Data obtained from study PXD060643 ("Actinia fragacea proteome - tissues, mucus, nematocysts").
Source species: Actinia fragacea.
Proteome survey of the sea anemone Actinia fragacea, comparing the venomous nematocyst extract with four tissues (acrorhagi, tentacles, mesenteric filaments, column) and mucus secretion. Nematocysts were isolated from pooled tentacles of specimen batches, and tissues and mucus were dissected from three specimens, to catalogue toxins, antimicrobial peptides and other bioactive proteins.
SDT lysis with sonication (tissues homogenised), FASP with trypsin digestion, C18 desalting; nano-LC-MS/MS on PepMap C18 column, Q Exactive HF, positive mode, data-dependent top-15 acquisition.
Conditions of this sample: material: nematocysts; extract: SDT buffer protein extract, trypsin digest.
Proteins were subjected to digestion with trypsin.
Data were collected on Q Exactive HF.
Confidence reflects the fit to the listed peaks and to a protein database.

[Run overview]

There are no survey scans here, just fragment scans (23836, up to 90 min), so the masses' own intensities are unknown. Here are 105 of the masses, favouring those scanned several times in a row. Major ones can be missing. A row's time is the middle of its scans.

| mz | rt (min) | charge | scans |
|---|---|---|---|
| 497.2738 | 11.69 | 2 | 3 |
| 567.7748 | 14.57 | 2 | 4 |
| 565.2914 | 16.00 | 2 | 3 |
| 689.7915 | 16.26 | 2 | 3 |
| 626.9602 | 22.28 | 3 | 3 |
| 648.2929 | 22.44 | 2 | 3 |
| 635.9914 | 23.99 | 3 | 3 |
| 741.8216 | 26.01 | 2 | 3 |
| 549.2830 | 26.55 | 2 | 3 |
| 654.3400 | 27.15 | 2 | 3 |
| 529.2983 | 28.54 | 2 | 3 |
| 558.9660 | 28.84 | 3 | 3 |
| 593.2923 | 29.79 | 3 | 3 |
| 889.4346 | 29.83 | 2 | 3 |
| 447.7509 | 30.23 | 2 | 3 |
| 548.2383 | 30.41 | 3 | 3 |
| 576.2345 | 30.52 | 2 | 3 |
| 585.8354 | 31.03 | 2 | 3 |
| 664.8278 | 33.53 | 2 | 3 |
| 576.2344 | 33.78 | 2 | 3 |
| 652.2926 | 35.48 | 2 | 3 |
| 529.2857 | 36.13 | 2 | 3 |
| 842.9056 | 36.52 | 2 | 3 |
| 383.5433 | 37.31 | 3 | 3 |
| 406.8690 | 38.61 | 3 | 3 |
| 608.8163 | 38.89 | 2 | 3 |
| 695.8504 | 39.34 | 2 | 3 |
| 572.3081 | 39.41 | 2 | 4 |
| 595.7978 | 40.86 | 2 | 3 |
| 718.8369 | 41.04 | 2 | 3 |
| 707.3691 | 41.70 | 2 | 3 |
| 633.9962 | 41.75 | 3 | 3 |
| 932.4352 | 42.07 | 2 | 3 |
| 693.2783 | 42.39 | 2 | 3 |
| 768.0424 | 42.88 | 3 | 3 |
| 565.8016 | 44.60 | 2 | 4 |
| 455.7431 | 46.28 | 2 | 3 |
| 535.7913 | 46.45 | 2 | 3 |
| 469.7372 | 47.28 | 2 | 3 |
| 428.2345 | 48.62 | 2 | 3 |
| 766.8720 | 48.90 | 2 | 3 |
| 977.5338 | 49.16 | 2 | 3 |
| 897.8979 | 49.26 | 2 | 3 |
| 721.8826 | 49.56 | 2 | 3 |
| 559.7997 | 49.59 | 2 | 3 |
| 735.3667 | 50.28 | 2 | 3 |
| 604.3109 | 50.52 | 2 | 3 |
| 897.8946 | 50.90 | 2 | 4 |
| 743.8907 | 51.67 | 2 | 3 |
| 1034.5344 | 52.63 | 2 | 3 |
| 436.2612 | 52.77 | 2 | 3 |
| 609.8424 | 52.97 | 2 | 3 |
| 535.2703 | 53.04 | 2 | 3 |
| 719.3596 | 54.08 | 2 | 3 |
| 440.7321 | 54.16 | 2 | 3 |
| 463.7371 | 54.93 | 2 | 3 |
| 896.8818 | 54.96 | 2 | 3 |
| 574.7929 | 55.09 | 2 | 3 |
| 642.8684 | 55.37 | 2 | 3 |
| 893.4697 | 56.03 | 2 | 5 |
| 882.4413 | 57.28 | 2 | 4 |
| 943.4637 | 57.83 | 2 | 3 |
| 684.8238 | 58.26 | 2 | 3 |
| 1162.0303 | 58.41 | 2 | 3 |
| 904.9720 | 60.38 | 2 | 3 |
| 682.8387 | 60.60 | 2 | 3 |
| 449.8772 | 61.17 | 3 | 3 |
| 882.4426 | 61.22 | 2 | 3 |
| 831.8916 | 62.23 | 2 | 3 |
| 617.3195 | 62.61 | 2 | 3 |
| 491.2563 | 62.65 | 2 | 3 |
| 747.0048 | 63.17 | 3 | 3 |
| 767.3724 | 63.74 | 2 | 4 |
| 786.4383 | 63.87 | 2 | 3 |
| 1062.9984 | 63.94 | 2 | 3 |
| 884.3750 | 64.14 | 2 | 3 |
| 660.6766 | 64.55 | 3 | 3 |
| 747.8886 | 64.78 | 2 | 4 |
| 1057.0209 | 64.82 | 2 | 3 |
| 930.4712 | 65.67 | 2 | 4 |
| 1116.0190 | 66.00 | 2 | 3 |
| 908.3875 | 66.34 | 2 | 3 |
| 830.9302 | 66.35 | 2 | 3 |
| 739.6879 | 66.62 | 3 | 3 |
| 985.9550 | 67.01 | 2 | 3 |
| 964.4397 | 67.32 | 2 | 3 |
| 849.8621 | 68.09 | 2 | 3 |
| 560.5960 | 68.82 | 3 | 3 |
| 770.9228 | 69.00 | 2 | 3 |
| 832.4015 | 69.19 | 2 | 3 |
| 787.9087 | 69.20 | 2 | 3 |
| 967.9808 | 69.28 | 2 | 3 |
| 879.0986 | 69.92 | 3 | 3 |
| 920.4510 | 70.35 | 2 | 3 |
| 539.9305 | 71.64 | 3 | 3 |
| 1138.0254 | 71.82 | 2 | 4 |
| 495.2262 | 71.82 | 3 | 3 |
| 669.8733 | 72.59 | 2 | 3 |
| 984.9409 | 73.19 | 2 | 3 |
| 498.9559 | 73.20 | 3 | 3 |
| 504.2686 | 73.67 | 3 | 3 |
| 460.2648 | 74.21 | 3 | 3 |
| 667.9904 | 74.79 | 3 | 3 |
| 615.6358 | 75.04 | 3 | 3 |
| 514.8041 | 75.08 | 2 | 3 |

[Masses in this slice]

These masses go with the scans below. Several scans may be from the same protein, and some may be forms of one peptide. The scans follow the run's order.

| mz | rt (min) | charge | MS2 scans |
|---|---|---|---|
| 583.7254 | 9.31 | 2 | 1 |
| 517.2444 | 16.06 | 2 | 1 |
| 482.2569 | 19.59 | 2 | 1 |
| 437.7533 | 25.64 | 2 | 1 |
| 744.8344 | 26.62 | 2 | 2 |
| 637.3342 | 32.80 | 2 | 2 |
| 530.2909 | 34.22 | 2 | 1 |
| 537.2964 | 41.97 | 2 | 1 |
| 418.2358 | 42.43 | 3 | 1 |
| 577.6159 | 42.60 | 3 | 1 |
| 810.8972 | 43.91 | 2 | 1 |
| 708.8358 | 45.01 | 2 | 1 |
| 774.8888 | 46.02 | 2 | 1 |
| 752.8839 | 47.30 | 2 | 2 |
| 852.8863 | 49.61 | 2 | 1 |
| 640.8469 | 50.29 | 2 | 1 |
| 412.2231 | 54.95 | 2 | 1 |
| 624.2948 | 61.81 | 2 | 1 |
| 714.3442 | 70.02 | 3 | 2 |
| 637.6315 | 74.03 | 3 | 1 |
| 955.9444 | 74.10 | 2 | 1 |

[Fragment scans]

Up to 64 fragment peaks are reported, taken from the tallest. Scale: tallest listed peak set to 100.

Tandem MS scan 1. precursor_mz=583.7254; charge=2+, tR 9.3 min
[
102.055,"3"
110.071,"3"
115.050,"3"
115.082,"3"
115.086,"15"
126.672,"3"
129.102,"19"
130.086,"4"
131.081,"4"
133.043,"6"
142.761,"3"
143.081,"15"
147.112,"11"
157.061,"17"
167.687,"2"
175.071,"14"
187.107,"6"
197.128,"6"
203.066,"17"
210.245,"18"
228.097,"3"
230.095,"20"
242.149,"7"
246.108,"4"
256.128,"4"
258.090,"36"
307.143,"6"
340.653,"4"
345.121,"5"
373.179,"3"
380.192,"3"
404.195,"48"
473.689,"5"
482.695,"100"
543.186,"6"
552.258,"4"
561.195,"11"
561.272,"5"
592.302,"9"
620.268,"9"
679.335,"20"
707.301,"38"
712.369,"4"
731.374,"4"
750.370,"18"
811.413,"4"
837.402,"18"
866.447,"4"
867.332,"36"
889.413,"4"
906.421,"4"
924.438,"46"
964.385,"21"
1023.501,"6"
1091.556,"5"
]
First choice: SDPC[Carbamidomethyl]SSEPC[Carbamidomethyl]K, 0.99
Fragment matches:
102.055  imm. E
129.102  y1-18
130.086  y1-17
133.043  imm. C(cam)
147.112  y1
175.071  a2
203.066  b2
230.095  internal PC[Carbamidomethyl]-28
258.090  internal PC[Carbamidomethyl]
307.143  y2
345.121  internal PC[Carbamidomethyl]S
404.195  y3
473.689  y8-18(2+)
482.695  y8(2+)
561.195  internal PC[Carbamidomethyl]SSE
620.268  y5
707.301  y6
867.332  y7
964.385  y8

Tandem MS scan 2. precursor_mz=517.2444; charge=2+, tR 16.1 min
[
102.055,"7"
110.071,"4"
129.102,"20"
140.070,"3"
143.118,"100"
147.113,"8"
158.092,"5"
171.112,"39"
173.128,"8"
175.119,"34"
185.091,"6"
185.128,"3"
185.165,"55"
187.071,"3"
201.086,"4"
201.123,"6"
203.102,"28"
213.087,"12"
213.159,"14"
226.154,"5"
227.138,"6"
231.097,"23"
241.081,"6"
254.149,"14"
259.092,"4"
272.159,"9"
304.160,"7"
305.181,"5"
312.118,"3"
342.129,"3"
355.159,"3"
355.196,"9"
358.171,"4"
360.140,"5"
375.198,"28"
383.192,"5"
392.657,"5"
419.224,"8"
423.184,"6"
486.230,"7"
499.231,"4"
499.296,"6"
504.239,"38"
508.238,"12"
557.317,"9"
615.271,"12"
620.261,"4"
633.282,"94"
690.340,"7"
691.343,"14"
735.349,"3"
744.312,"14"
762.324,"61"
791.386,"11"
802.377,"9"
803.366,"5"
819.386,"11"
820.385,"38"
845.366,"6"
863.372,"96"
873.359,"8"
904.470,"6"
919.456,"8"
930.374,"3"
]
First choice: GLTEEEAER, 0.99
Fragment matches:
102.055  imm. E
143.118  a2
158.092  y1-17
171.112  b2
175.119  y1
201.086  internal EA
203.102  internal TE-28
213.087  internal TE-18
231.097  internal TE
241.081  internal EE-18
254.149  b3-18
259.092  internal EE
272.159  b3
304.160  y2
342.129  internal TEE-18
358.171  y3-17
360.140  internal TEE
375.198  y3
383.192  b4-18
423.184  y7-18(2+)
486.230  y4-18
504.239  y4
508.238  precursor-18(2+)
615.271  y5-18
633.282  y5
744.312  y6-18
762.324  y6
845.366  y7-18
863.372  y7

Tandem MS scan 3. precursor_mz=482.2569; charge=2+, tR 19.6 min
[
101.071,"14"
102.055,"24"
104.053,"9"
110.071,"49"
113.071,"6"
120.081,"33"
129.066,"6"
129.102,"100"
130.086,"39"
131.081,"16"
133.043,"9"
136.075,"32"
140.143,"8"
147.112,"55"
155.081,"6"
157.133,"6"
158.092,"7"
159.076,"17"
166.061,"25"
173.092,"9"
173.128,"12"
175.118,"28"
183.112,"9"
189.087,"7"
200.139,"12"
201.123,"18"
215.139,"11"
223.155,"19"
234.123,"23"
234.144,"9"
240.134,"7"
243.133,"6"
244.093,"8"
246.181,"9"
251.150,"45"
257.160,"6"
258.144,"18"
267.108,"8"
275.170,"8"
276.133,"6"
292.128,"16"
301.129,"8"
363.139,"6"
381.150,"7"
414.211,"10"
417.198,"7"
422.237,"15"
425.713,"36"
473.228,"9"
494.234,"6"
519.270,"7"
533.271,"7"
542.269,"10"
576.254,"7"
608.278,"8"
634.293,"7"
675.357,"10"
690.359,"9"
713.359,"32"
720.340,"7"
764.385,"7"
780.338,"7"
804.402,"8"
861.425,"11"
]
First choice: LHYQFQK, 0.99
Fragment matches:
101.071  imm. Q
110.071  imm. H
120.081  imm. F
129.102  y1-18
130.086  y1-17
136.075  imm. Y
147.112  y1
223.155  a2
251.150  b2
257.160  y2-18
258.144  y2-17
275.170  y2
276.133  internal QF
292.128  internal YQ
301.129  internal HY
414.211  b3
417.198  y6-17(2+)
422.237  y3
425.713  y6(2+)
533.271  y4-17
542.269  b4
576.254  internal HYQF
713.359  y5

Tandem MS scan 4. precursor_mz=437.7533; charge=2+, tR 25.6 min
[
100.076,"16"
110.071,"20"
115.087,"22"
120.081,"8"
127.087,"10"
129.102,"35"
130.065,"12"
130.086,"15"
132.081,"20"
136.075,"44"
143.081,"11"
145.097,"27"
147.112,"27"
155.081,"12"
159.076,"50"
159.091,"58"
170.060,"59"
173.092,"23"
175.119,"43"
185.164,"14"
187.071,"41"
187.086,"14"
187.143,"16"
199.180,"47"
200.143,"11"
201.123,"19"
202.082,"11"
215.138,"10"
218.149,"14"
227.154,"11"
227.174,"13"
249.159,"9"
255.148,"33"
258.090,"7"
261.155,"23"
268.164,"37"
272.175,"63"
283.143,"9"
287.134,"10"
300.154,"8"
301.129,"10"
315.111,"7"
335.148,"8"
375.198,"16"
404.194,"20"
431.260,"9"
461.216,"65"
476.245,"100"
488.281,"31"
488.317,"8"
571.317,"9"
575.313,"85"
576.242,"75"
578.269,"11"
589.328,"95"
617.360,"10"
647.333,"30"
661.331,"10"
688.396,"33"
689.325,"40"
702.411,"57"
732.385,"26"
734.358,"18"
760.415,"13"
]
First choice: ATLLTAER, 0.99
Fragment matches:
145.097  a2
155.081  b2-18
173.092  b2
175.119  y1
268.164  b3-18
287.134  y2-17
375.198  y3
476.245  y4
571.317  y5-18
589.328  y5
702.411  y6

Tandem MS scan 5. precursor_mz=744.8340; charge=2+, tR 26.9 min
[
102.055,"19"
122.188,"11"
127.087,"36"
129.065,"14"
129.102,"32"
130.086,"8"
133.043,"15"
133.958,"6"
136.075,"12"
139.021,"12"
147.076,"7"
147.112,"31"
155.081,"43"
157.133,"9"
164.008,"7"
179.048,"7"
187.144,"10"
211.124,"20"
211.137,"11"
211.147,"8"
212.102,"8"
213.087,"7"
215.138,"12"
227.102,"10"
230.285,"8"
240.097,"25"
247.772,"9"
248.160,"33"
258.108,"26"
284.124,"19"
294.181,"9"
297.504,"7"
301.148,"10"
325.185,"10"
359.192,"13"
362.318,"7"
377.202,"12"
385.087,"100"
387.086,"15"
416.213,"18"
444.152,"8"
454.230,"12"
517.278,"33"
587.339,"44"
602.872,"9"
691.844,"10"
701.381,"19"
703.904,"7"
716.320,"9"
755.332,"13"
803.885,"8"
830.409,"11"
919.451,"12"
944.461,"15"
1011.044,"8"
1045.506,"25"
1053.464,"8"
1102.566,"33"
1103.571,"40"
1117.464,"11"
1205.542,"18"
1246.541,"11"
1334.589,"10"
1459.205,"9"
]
First choice: GPEC[Carbamidomethyl]TNENPLETK, 0.99
Fragment matches:
102.055  imm. E
127.087  a2
129.102  y1-18
130.086  y1-17
133.043  imm. C(cam)
147.112  y1
155.081  b2
248.160  y2
284.124  b3
325.185  internal NPL
359.192  y3-18
377.202  y3
444.152  b4
454.230  internal ENPL
587.339  y5
701.381  y6
716.320  y12(2+)
944.461  y8
1045.506  y9
1205.542  y10
1334.589  y11

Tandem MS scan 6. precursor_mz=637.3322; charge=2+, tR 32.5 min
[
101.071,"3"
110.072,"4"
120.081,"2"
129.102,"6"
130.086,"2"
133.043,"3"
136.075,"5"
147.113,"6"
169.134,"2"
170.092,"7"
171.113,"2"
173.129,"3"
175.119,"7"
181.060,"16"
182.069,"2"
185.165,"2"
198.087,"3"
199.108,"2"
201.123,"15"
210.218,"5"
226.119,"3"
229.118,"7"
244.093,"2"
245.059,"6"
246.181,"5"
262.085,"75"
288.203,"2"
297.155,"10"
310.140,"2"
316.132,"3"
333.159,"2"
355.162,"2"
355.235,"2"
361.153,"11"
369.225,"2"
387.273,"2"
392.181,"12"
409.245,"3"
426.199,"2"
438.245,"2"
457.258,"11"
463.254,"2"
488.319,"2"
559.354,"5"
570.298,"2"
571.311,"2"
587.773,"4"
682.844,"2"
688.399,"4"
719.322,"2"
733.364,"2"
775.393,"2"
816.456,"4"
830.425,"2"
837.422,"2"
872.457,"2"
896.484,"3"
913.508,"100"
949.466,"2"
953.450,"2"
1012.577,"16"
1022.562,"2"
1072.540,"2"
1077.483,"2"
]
First choice: NM[Oxidation]VPQEATVLR, 0.99
Fragment matches:
101.071  imm. Q
173.129  internal TV-28
175.119  y1
198.087  b2-64
201.123  internal TV
226.119  internal PQ
245.059  b2-17
262.085  b2
288.203  y2
297.155  b3-64
333.159  a3
355.162  internal PQE
361.153  b3
387.273  y3
426.199  internal PQEA
457.258  y8(2+)
488.319  y4
559.354  y5
688.399  y6
816.456  y7
896.484  y8-17
913.508  y8
1012.577  y9

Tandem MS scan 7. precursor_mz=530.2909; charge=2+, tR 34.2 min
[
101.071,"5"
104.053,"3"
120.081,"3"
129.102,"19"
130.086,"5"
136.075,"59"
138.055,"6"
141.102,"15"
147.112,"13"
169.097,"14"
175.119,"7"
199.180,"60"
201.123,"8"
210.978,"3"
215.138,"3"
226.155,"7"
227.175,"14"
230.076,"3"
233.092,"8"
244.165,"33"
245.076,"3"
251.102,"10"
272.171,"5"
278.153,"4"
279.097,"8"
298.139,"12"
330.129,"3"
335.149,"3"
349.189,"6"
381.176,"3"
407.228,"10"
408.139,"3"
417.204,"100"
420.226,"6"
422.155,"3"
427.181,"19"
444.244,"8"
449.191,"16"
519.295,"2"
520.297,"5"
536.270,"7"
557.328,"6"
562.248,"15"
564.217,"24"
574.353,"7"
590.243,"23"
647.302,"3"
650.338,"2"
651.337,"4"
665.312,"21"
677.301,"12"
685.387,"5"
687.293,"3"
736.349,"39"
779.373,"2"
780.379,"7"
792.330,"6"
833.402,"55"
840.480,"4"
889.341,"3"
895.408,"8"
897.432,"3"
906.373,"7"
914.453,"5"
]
First choice: LLPAEEYPK, 0.99
Fragment matches:
129.102  y1-18
130.086  y1-17
136.075  imm. Y
141.102  internal PA-28
147.112  y1
169.097  internal PA
199.180  a2
226.155  y2-18
227.175  b2
244.165  y2
298.139  internal PAE
330.129  internal AEE
407.228  y3
417.204  y7(2+)
422.155  internal EEY
427.181  internal PAEE
536.270  y4
590.243  internal PAEEY
647.302  y5-18
665.312  y5
687.293  internal PAEEYP
736.349  y6
833.402  y7
Likely interfering peptide: KISDLQNDLDNC[Carbamidomethyl]R (3+), giving y1 175.119, y2 335.149, b4 444.244, y3 449.191, b5 557.328, y4 564.217, y5 677.301, b6 685.387, y6 792.330, y7 906.373, b8 914.453

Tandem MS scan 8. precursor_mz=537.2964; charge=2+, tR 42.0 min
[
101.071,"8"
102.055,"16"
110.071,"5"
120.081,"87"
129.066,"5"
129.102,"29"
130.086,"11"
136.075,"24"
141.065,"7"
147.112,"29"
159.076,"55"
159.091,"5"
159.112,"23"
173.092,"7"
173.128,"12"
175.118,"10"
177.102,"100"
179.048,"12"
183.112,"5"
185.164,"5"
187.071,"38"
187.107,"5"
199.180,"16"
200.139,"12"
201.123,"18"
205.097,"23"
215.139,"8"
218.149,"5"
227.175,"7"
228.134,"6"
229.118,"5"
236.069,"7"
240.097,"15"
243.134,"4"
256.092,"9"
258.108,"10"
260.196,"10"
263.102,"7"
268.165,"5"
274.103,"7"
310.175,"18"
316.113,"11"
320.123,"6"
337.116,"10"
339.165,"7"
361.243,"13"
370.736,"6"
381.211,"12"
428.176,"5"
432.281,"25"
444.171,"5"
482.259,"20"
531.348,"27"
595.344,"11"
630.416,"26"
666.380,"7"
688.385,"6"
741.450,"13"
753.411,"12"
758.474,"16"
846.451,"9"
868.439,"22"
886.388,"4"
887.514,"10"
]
First choice: DAEQVVATLK, 0.99
Fragment matches:
101.071  imm. Q
102.055  imm. E
129.102  y1-18
130.086  y1-17
147.112  y1
159.076  a2
187.071  b2
260.196  y2
316.113  b3
361.243  y3
370.736  y7-18(2+)
432.281  y4
444.171  b4
531.348  y5
630.416  y6
741.450  y7-17
758.474  y7
887.514  y8
Likely interfering peptide: GFDSAITAYK (2+), giving b2 205.097, y2 310.175, b3 320.123, y3 381.211, y4 482.259, y5 595.344, y6 666.380, y7 753.411, y8 868.439

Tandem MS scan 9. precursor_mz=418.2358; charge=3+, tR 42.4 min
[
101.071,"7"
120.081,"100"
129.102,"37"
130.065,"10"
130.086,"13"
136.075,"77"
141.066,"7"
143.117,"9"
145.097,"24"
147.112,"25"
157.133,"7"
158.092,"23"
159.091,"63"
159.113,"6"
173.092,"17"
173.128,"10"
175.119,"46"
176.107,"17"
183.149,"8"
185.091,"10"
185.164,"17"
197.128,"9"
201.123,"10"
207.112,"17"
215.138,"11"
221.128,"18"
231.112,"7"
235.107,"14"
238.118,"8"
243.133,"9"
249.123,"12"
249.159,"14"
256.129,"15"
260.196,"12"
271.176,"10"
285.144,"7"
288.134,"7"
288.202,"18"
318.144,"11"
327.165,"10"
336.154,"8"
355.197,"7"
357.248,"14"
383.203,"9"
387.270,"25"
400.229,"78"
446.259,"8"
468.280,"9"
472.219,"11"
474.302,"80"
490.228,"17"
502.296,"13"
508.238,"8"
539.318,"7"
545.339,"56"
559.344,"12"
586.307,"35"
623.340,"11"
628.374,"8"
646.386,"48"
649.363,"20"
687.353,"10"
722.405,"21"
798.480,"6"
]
First choice: YATTAVTASVLR, 0.99
Fragment matches:
136.075  imm. Y
158.092  y1-17
175.119  y1
207.112  a2
235.107  b2
271.176  y2-17
288.202  y2
318.144  b3-18
336.154  b3
387.270  y3
474.302  y4
490.228  b5-18
508.238  b5
545.339  y5
628.374  y6-18
646.386  y6
798.480  y8-18

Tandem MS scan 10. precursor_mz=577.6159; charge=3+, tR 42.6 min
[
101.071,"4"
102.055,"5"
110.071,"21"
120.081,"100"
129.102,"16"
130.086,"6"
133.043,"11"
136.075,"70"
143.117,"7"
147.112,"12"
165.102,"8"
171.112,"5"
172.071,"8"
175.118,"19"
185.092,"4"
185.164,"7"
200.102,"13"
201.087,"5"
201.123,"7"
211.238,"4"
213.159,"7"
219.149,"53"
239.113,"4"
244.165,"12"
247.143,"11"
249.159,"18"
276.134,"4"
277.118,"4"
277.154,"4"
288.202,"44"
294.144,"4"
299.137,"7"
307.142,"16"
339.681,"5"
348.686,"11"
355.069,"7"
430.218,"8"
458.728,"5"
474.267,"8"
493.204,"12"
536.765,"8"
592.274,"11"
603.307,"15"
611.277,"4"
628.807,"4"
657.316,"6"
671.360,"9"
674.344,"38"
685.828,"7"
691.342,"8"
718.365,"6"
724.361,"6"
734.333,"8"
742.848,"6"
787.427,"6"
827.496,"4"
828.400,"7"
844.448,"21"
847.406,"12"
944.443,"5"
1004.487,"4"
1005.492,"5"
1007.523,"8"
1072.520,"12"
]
First choice: FVNGGPSPFHVVGEC[Carbamidomethyl]K, 0.99
Fragment matches:
102.055  imm. E
110.071  imm. H
120.081  imm. F
129.102  y1-18
130.086  y1-17
133.043  imm. C(cam)
147.112  y1
219.149  a2
247.143  b2
307.142  y2
493.204  y4
536.765  y9(2+)
592.274  y5
628.807  y11(2+)
657.316  y12(2+)
685.828  y13(2+)
691.342  y6
734.333  y14-17(2+)
742.848  y14(2+)
828.400  y7
1072.520  y9

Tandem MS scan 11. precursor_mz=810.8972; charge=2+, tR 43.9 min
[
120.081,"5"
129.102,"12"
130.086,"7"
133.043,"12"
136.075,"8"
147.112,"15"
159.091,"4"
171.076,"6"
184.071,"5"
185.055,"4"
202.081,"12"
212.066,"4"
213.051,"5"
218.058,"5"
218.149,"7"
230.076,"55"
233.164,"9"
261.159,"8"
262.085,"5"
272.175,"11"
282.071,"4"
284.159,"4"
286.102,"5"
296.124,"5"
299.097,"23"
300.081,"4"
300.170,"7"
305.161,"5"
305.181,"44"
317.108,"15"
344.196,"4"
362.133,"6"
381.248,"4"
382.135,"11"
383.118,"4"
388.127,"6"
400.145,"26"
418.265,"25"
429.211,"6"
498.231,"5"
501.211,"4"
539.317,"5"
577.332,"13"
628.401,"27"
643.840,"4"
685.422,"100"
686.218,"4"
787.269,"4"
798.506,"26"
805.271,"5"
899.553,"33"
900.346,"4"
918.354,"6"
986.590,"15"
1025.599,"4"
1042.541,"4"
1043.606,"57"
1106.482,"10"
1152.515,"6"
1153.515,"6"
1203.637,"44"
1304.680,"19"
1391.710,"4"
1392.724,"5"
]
First choice: NDSTC[Carbamidomethyl]GSTIGPILSAK, 0.99
Fragment matches:
129.102  y1-18
130.086  y1-17
133.043  imm. C(cam)
147.112  y1
202.081  a2
212.066  b2-18
213.051  b2-17
218.058  internal C[Carbamidomethyl]G
218.149  y2
230.076  b2
262.085  internal TC[Carbamidomethyl]
299.097  b3-18
300.081  b3-17
305.181  y3
317.108  b3
381.248  internal IGPI
400.145  b4-18
418.265  y4
628.401  y6
643.840  y13-18(2+)
685.422  y7
798.506  y8
805.271  b8-18
899.553  y9
918.354  b9-18
986.590  y10
1025.599  y11-18
1043.606  y11
1203.637  y12
1304.680  y13
1391.710  y14
1392.724  y14 M+1

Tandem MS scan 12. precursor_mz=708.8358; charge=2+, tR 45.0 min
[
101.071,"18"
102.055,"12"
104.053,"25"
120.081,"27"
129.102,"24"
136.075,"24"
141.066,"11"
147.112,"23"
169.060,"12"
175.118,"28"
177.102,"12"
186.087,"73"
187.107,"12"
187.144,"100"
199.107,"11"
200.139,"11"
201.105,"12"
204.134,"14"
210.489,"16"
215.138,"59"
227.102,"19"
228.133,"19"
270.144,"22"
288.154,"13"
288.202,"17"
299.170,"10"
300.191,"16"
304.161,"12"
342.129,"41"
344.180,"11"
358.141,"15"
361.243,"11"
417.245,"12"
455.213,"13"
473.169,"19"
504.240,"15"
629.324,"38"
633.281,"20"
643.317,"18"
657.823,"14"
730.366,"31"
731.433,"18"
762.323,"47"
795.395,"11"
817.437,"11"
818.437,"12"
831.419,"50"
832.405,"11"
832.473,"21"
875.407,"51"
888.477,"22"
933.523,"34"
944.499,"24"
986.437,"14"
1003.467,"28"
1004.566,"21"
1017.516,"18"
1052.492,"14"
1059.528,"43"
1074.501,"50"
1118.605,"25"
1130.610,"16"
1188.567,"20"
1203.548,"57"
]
First choice: MPEDLTTPDEIR, 0.99
Fragment matches:
102.055  imm. E
104.053  imm. M
175.118  y1
201.105  a2
288.202  y2
342.129  internal PED
358.141  b3
417.245  y3
455.213  internal PEDL
473.169  b4
629.324  y5
643.317  y11(2+)
730.366  y6
831.419  y7
944.499  y8
1059.528  y9
1188.567  y10
Likely interfering peptide: TLEAQLEEAEER (2+), giving b2 215.138, y2 304.161, b3 344.180, y4 504.240, y5 633.281, y6 762.323, y7 875.407, y8 1003.467, y9 1074.501, y10 1203.548

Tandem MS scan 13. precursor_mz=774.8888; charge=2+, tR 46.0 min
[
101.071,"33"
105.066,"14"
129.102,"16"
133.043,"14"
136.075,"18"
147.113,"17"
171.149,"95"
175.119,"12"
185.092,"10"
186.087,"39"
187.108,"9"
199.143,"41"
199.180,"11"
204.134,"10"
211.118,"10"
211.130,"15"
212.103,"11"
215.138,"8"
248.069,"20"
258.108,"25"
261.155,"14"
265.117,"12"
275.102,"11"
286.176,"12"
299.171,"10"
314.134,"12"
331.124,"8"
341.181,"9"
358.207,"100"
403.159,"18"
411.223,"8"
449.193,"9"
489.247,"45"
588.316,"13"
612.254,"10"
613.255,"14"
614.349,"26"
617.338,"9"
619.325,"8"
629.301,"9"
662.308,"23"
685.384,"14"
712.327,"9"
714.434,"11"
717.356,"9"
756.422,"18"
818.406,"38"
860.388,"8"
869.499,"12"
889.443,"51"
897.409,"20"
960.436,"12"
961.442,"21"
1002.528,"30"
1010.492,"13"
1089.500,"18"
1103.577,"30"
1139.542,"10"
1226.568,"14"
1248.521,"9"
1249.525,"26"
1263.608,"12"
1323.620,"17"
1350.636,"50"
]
First choice: VVSC[Carbamidomethyl]TLATEVMPNK, 0.99
Fragment matches:
129.102  y1-18
133.043  imm. C(cam)
147.113  y1
171.149  a2
187.108  internal VS
199.143  b2
212.103  internal PN
215.138  internal TL
248.069  internal SC[Carbamidomethyl]
261.155  y2
286.176  b3
341.181  y3-17
358.207  y3
489.247  y4
588.316  y5
717.356  y6
818.406  y7
889.443  y8
1002.528  y9
1103.577  y10
1263.608  y11
1350.636  y12

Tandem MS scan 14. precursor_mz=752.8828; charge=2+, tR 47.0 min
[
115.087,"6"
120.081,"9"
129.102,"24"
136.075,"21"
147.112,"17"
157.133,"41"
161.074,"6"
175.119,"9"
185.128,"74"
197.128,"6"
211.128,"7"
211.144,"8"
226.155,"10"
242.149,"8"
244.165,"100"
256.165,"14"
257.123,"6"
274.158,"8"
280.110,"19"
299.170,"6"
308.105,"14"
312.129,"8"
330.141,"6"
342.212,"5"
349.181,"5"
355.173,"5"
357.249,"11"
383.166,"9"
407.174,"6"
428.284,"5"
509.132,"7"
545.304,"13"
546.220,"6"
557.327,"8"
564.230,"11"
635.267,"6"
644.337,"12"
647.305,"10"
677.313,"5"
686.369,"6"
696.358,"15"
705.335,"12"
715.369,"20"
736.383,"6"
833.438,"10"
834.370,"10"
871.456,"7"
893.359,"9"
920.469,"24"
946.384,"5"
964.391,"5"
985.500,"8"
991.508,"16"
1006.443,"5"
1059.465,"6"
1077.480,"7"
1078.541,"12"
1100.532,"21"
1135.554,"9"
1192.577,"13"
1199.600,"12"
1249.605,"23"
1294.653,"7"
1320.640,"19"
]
First choice: LAAGGGSASFEEAIPK, 0.99
Fragment matches:
120.081  imm. F
129.102  y1-18
147.112  y1
157.133  a2
185.128  b2
211.144  internal IP
226.155  y2-18
244.165  y2
256.165  b3
257.123  internal AAGG
357.249  y3
428.284  y4
557.327  y5
686.369  y6
833.438  y7
920.469  y8
991.508  y9
1059.465  b12-18
1077.480  b12
1078.541  y10
1135.554  y11
1192.577  y12
1249.605  y13
1320.640  y14

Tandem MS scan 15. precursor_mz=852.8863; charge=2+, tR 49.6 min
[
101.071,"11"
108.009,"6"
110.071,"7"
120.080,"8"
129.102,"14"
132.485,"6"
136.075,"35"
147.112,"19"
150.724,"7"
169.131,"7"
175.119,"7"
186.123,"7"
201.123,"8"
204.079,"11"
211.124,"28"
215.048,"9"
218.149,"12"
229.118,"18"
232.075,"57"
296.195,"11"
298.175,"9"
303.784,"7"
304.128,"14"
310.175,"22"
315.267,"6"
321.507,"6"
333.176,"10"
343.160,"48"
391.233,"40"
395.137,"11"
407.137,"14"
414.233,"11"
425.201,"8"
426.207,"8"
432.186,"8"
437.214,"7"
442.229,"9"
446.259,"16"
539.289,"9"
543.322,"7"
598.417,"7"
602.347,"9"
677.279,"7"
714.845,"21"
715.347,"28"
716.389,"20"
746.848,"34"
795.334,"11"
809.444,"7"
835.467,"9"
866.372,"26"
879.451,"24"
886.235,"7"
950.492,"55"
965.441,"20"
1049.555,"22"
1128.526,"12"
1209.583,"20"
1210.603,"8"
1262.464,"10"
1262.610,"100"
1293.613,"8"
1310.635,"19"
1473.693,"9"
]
First choice: AC[Carbamidomethyl]YTC[Carbamidomethyl]VAYNGVLDAK, 0.99
Fragment matches:
129.102  y1-18
136.075  imm. Y
147.112  y1
201.123  y2-17
204.079  a2
218.149  y2
232.075  b2
333.176  y3
395.137  b3
432.186  internal TC[Carbamidomethyl]VA
446.259  y4
602.347  y6
716.389  y7
879.451  y8
950.492  y9
1049.555  y10
1209.583  y11
1293.613  y12-17
1310.635  y12
1473.693  y13

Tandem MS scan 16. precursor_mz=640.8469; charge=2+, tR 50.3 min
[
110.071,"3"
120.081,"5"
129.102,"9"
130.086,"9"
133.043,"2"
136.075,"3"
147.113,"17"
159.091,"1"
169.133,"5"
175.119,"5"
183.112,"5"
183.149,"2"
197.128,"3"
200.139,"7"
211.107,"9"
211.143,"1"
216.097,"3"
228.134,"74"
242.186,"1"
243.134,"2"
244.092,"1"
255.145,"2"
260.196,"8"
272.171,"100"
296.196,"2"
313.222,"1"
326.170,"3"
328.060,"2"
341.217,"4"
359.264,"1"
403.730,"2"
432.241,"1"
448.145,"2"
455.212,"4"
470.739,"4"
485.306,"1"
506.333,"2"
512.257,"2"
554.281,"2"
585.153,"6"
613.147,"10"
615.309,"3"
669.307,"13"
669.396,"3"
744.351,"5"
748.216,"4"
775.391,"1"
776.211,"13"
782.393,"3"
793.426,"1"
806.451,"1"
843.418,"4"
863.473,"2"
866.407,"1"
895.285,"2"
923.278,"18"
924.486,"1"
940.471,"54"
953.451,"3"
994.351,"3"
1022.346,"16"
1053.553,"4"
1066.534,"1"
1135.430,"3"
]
First choice: unknown

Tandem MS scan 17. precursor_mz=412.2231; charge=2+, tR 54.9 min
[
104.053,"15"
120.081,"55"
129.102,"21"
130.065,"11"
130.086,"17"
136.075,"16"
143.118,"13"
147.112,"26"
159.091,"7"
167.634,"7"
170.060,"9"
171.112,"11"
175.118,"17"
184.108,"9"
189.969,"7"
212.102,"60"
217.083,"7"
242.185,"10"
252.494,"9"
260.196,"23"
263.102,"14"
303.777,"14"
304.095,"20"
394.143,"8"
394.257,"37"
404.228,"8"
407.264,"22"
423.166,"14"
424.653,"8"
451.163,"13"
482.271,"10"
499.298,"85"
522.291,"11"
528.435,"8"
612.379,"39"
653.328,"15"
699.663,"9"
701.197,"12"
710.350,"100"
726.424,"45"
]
First choice: LGMDFLK, 0.99
Fragment matches:
104.053  imm. M
120.081  imm. F
129.102  y1-18
130.086  y1-17
143.118  a2
147.112  y1
171.112  b2
242.185  y2-18
260.196  y2
304.095  internal GMD
394.143  internal MDF
407.264  y3
451.163  internal GMDF
522.291  y4
653.328  y5
710.350  y6

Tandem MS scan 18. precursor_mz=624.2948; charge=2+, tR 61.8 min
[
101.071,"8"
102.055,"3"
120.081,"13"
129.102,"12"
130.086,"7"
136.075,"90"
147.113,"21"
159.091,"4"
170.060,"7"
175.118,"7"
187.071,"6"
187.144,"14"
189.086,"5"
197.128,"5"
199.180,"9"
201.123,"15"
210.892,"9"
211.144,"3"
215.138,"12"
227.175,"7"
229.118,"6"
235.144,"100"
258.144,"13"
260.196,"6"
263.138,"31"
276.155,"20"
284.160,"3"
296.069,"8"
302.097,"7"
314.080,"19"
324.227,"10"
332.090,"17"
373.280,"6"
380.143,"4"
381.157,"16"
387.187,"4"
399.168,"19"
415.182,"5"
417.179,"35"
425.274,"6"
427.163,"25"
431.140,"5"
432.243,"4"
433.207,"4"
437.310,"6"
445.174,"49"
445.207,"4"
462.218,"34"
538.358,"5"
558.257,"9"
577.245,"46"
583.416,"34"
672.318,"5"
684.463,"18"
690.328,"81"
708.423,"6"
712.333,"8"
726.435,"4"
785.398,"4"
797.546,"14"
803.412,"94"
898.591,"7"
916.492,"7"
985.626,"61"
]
First choice: C[Pyro-carbamidomethyl]STILLDGEEK, 0.70; else none of these, 0.30
Fragment matches:
102.055  imm. E
129.102  y1-18
130.086  y1-17
147.113  y1
187.071  internal GE
187.144  internal TI-28
189.086  internal ST
197.128  internal TI-18
199.180  internal IL-28
201.123  internal LD-28
215.138  internal TI
227.175  internal IL
229.118  internal LD
258.144  y2-18
276.155  y2
302.097  internal DGE
314.080  b3-18
332.090  b3
387.187  y3-18
415.182  internal LDGE
417.179  a4
427.163  b4-18
431.140  internal DGEE
445.174  b4
462.218  y4
558.257  b5
577.245  y5
672.318  y6-18
690.328  y6
785.398  y7-18
803.412  y7
916.492  y8

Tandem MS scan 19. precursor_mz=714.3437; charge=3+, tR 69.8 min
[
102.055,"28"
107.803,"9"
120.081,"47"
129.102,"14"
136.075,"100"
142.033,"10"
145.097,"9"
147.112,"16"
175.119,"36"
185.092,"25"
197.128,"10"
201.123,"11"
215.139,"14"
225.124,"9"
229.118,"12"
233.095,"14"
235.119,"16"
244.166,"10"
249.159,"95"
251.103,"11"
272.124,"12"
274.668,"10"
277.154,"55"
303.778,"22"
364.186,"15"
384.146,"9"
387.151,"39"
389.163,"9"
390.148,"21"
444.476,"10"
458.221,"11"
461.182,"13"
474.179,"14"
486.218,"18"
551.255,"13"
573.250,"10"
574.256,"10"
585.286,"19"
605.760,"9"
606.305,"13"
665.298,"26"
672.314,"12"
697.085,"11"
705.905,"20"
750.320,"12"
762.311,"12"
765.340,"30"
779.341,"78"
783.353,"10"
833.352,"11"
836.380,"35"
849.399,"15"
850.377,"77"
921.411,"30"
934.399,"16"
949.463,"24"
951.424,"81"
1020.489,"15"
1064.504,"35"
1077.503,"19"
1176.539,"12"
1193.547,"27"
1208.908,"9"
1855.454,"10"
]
First choice: no confident match

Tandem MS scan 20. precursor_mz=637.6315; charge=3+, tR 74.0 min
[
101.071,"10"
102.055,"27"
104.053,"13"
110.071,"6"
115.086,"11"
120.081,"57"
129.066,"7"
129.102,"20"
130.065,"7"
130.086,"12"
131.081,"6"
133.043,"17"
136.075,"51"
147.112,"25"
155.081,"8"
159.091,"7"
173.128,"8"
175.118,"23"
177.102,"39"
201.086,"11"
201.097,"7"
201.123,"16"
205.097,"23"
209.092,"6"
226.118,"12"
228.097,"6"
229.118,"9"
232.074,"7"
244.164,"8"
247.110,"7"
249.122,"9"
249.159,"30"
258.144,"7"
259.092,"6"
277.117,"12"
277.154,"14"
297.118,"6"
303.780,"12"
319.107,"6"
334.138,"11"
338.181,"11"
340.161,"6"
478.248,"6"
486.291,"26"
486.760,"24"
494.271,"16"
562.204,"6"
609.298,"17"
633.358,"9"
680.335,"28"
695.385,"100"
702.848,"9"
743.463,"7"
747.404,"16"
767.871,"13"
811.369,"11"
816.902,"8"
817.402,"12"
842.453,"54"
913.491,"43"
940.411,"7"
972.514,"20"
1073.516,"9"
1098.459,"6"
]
First choice: GFEFEAEEPQNFPLEK, 0.90
Fragment matches:
101.071  imm. Q
102.055  imm. E
120.081  imm. F
129.102  y1-18
130.086  y1-17
147.112  y1
177.102  a2
205.097  b2
258.144  y2-18
334.138  b3
340.161  internal PQN
478.248  y8-17(2+)
486.291  y4
486.760  y8(2+)
633.358  y5
747.404  y6
972.514  y8
Likely interfering peptide: AGNFEHQANEMADTAFR (3+), giving b2 129.066, y1 175.118, y4 494.271, y5 609.298, y6 680.335, y8 940.411, b10 1098.459

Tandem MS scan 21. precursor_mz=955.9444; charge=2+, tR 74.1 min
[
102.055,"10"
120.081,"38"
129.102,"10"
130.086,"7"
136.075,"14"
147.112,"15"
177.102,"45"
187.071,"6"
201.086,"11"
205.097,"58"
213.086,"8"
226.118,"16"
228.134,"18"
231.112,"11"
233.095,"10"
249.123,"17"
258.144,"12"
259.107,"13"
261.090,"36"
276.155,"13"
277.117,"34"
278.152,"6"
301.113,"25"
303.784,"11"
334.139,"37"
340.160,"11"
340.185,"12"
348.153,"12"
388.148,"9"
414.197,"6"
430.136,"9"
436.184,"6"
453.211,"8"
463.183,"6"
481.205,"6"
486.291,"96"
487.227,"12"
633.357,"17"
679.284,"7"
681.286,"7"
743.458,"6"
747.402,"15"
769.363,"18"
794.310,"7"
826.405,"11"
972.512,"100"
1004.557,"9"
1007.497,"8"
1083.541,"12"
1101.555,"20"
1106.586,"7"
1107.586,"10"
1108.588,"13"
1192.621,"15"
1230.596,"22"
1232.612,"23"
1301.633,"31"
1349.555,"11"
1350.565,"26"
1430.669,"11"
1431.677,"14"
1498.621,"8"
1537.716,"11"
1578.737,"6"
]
The same neutral mass as scan 20, in a different charge state and at about the same time. The peaks in common include that scan's b2, b3, y1, y4, y5, y6 and y8.
First choice: GFEFEAEEPQNFPLEK, 0.99
Fragment matches:
102.055  imm. E
120.081  imm. F
129.102  y1-18
130.086  y1-17
147.112  y1
177.102  a2
201.086  internal EA
205.097  b2
226.118  internal PQ
249.123  internal FE-28
258.144  y2-18
259.107  internal FE-18
276.155  y2
277.117  internal FE
334.139  b3
340.160  internal PQN
340.185  internal PLE
348.153  internal FEA
453.211  a4
481.205  b4
486.291  y4
487.227  internal PQNF
633.357  y5
681.286  b6
747.402  y6
972.512  y8
1083.541  y9-18
1101.555  y9
1230.596  y10
1301.633  y11
1430.669  y12
1431.677  y12 M+1

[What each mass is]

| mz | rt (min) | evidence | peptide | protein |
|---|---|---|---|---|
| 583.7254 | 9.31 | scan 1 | SDPC[Carbamidomethyl]SSEPC[Carbamidomethyl]K | Hemicentin-1-like (A0A6P8J4T8) |
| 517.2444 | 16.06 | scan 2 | GLTEEEAER | Sodium/potassium-transporting ATPase subunit alpha (A0A6P8IAD9) |
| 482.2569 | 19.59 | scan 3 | LHYQFQK | Proteasome subunit beta (A0A6P8HV76) |
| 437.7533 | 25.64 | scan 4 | ATLLTAER | Pre-mRNA-processing factor 19 (A0A6P8JCD1) |
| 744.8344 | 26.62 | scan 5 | GPEC[Carbamidomethyl]TNENPLETK | Sodium/potassium-transporting ATPase subunit alpha (A0A6P8IAD9) |
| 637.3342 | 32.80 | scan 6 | NM[Oxidation]VPQEATVLR | Sodium/potassium-transporting ATPase subunit alpha (A0A6P8IAD9) |
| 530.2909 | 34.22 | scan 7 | LLPAEEYPK | Sodium/potassium-transporting ATPase subunit alpha (A0A6P8IAD9) |
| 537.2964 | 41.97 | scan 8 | DAEQVVATLK | Pre-mRNA-processing factor 19 (A0A6P8JCD1) |
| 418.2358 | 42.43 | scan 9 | YATTAVTASVLR | Aspartyl aminopeptidase (A0A6P8HRV8) |
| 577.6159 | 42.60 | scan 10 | FVNGGPSPFHVVGEC[Carbamidomethyl]K | Aspartyl aminopeptidase (A0A6P8HRV8) |
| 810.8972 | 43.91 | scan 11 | NDSTC[Carbamidomethyl]GSTIGPILSAK | Aspartyl aminopeptidase (A0A6P8HRV8) |
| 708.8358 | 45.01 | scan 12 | MPEDLTTPDEIR | Pre-mRNA-processing factor 19 (A0A6P8JCD1) |
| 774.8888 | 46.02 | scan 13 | VVSC[Carbamidomethyl]TLATEVMPNK | Poly(U)-binding-splicing factor PUF60-like isoform X1 (A0A6P8JGD9) |
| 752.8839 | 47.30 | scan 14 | LAAGGGSASFEEAIPK | Aspartyl aminopeptidase (A0A6P8HRV8) |
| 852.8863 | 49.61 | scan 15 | AC[Carbamidomethyl]YTC[Carbamidomethyl]VAYNGVLDAK | Hemicentin-1-like (A0A6P8J4T8) |
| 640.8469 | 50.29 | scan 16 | unlabelled | - |
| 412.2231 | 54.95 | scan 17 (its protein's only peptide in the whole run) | LGMDFLK | PRKCA-binding protein (A0A6P8HER7) (rests on one peptide) |
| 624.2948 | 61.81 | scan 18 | C[Pyro-carbamidomethyl]STILLDGEEK (uncertain) | Sodium/potassium-transporting ATPase subunit alpha (A0A6P8IAD9), if the peptide is right |
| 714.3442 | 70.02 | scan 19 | unlabelled | - |
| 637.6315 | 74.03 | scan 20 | GFEFEAEEPQNFPLEK | Sodium/potassium-transporting ATPase subunit alpha (A0A6P8IAD9) |
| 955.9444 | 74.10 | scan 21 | GFEFEAEEPQNFPLEK | Sodium/potassium-transporting ATPase subunit alpha (A0A6P8IAD9) |

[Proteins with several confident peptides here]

- Scans 1 and 15: 2 peptides of Hemicentin-1-like (LOC116308725, A0A6P8J4T8, Actinia tenebrosa). These scans cover residues 212-226 and 1512-1521 of its 1601 residues.
- Scans 2, 5, 6, 7, 20 and 21: 5 peptides of Sodium/potassium-transporting ATPase subunit alpha (LOC116297980, A0A6P8IAD9, Actinia tenebrosa). These scans cover residues 103-111, 204-214, 269-281 and 613-637 of its 1078 residues. Scan 18 may belong here too.
- Scans 4, 8 and 12: 3 peptides of Pre-mRNA-processing factor 19 (LOC116308026, A0A6P8JCD1, Actinia tenebrosa). These scans cover residues 289-296, 303-314 and 361-370 of its 614 residues.
- Scans 9, 10, 11 and 14: 4 peptides of Aspartyl aminopeptidase (LOC116295452, A0A6P8HRV8, Actinia tenebrosa). These scans cover residues 21-36, 328-343, 385-396 and 413-428 of its 479 residues.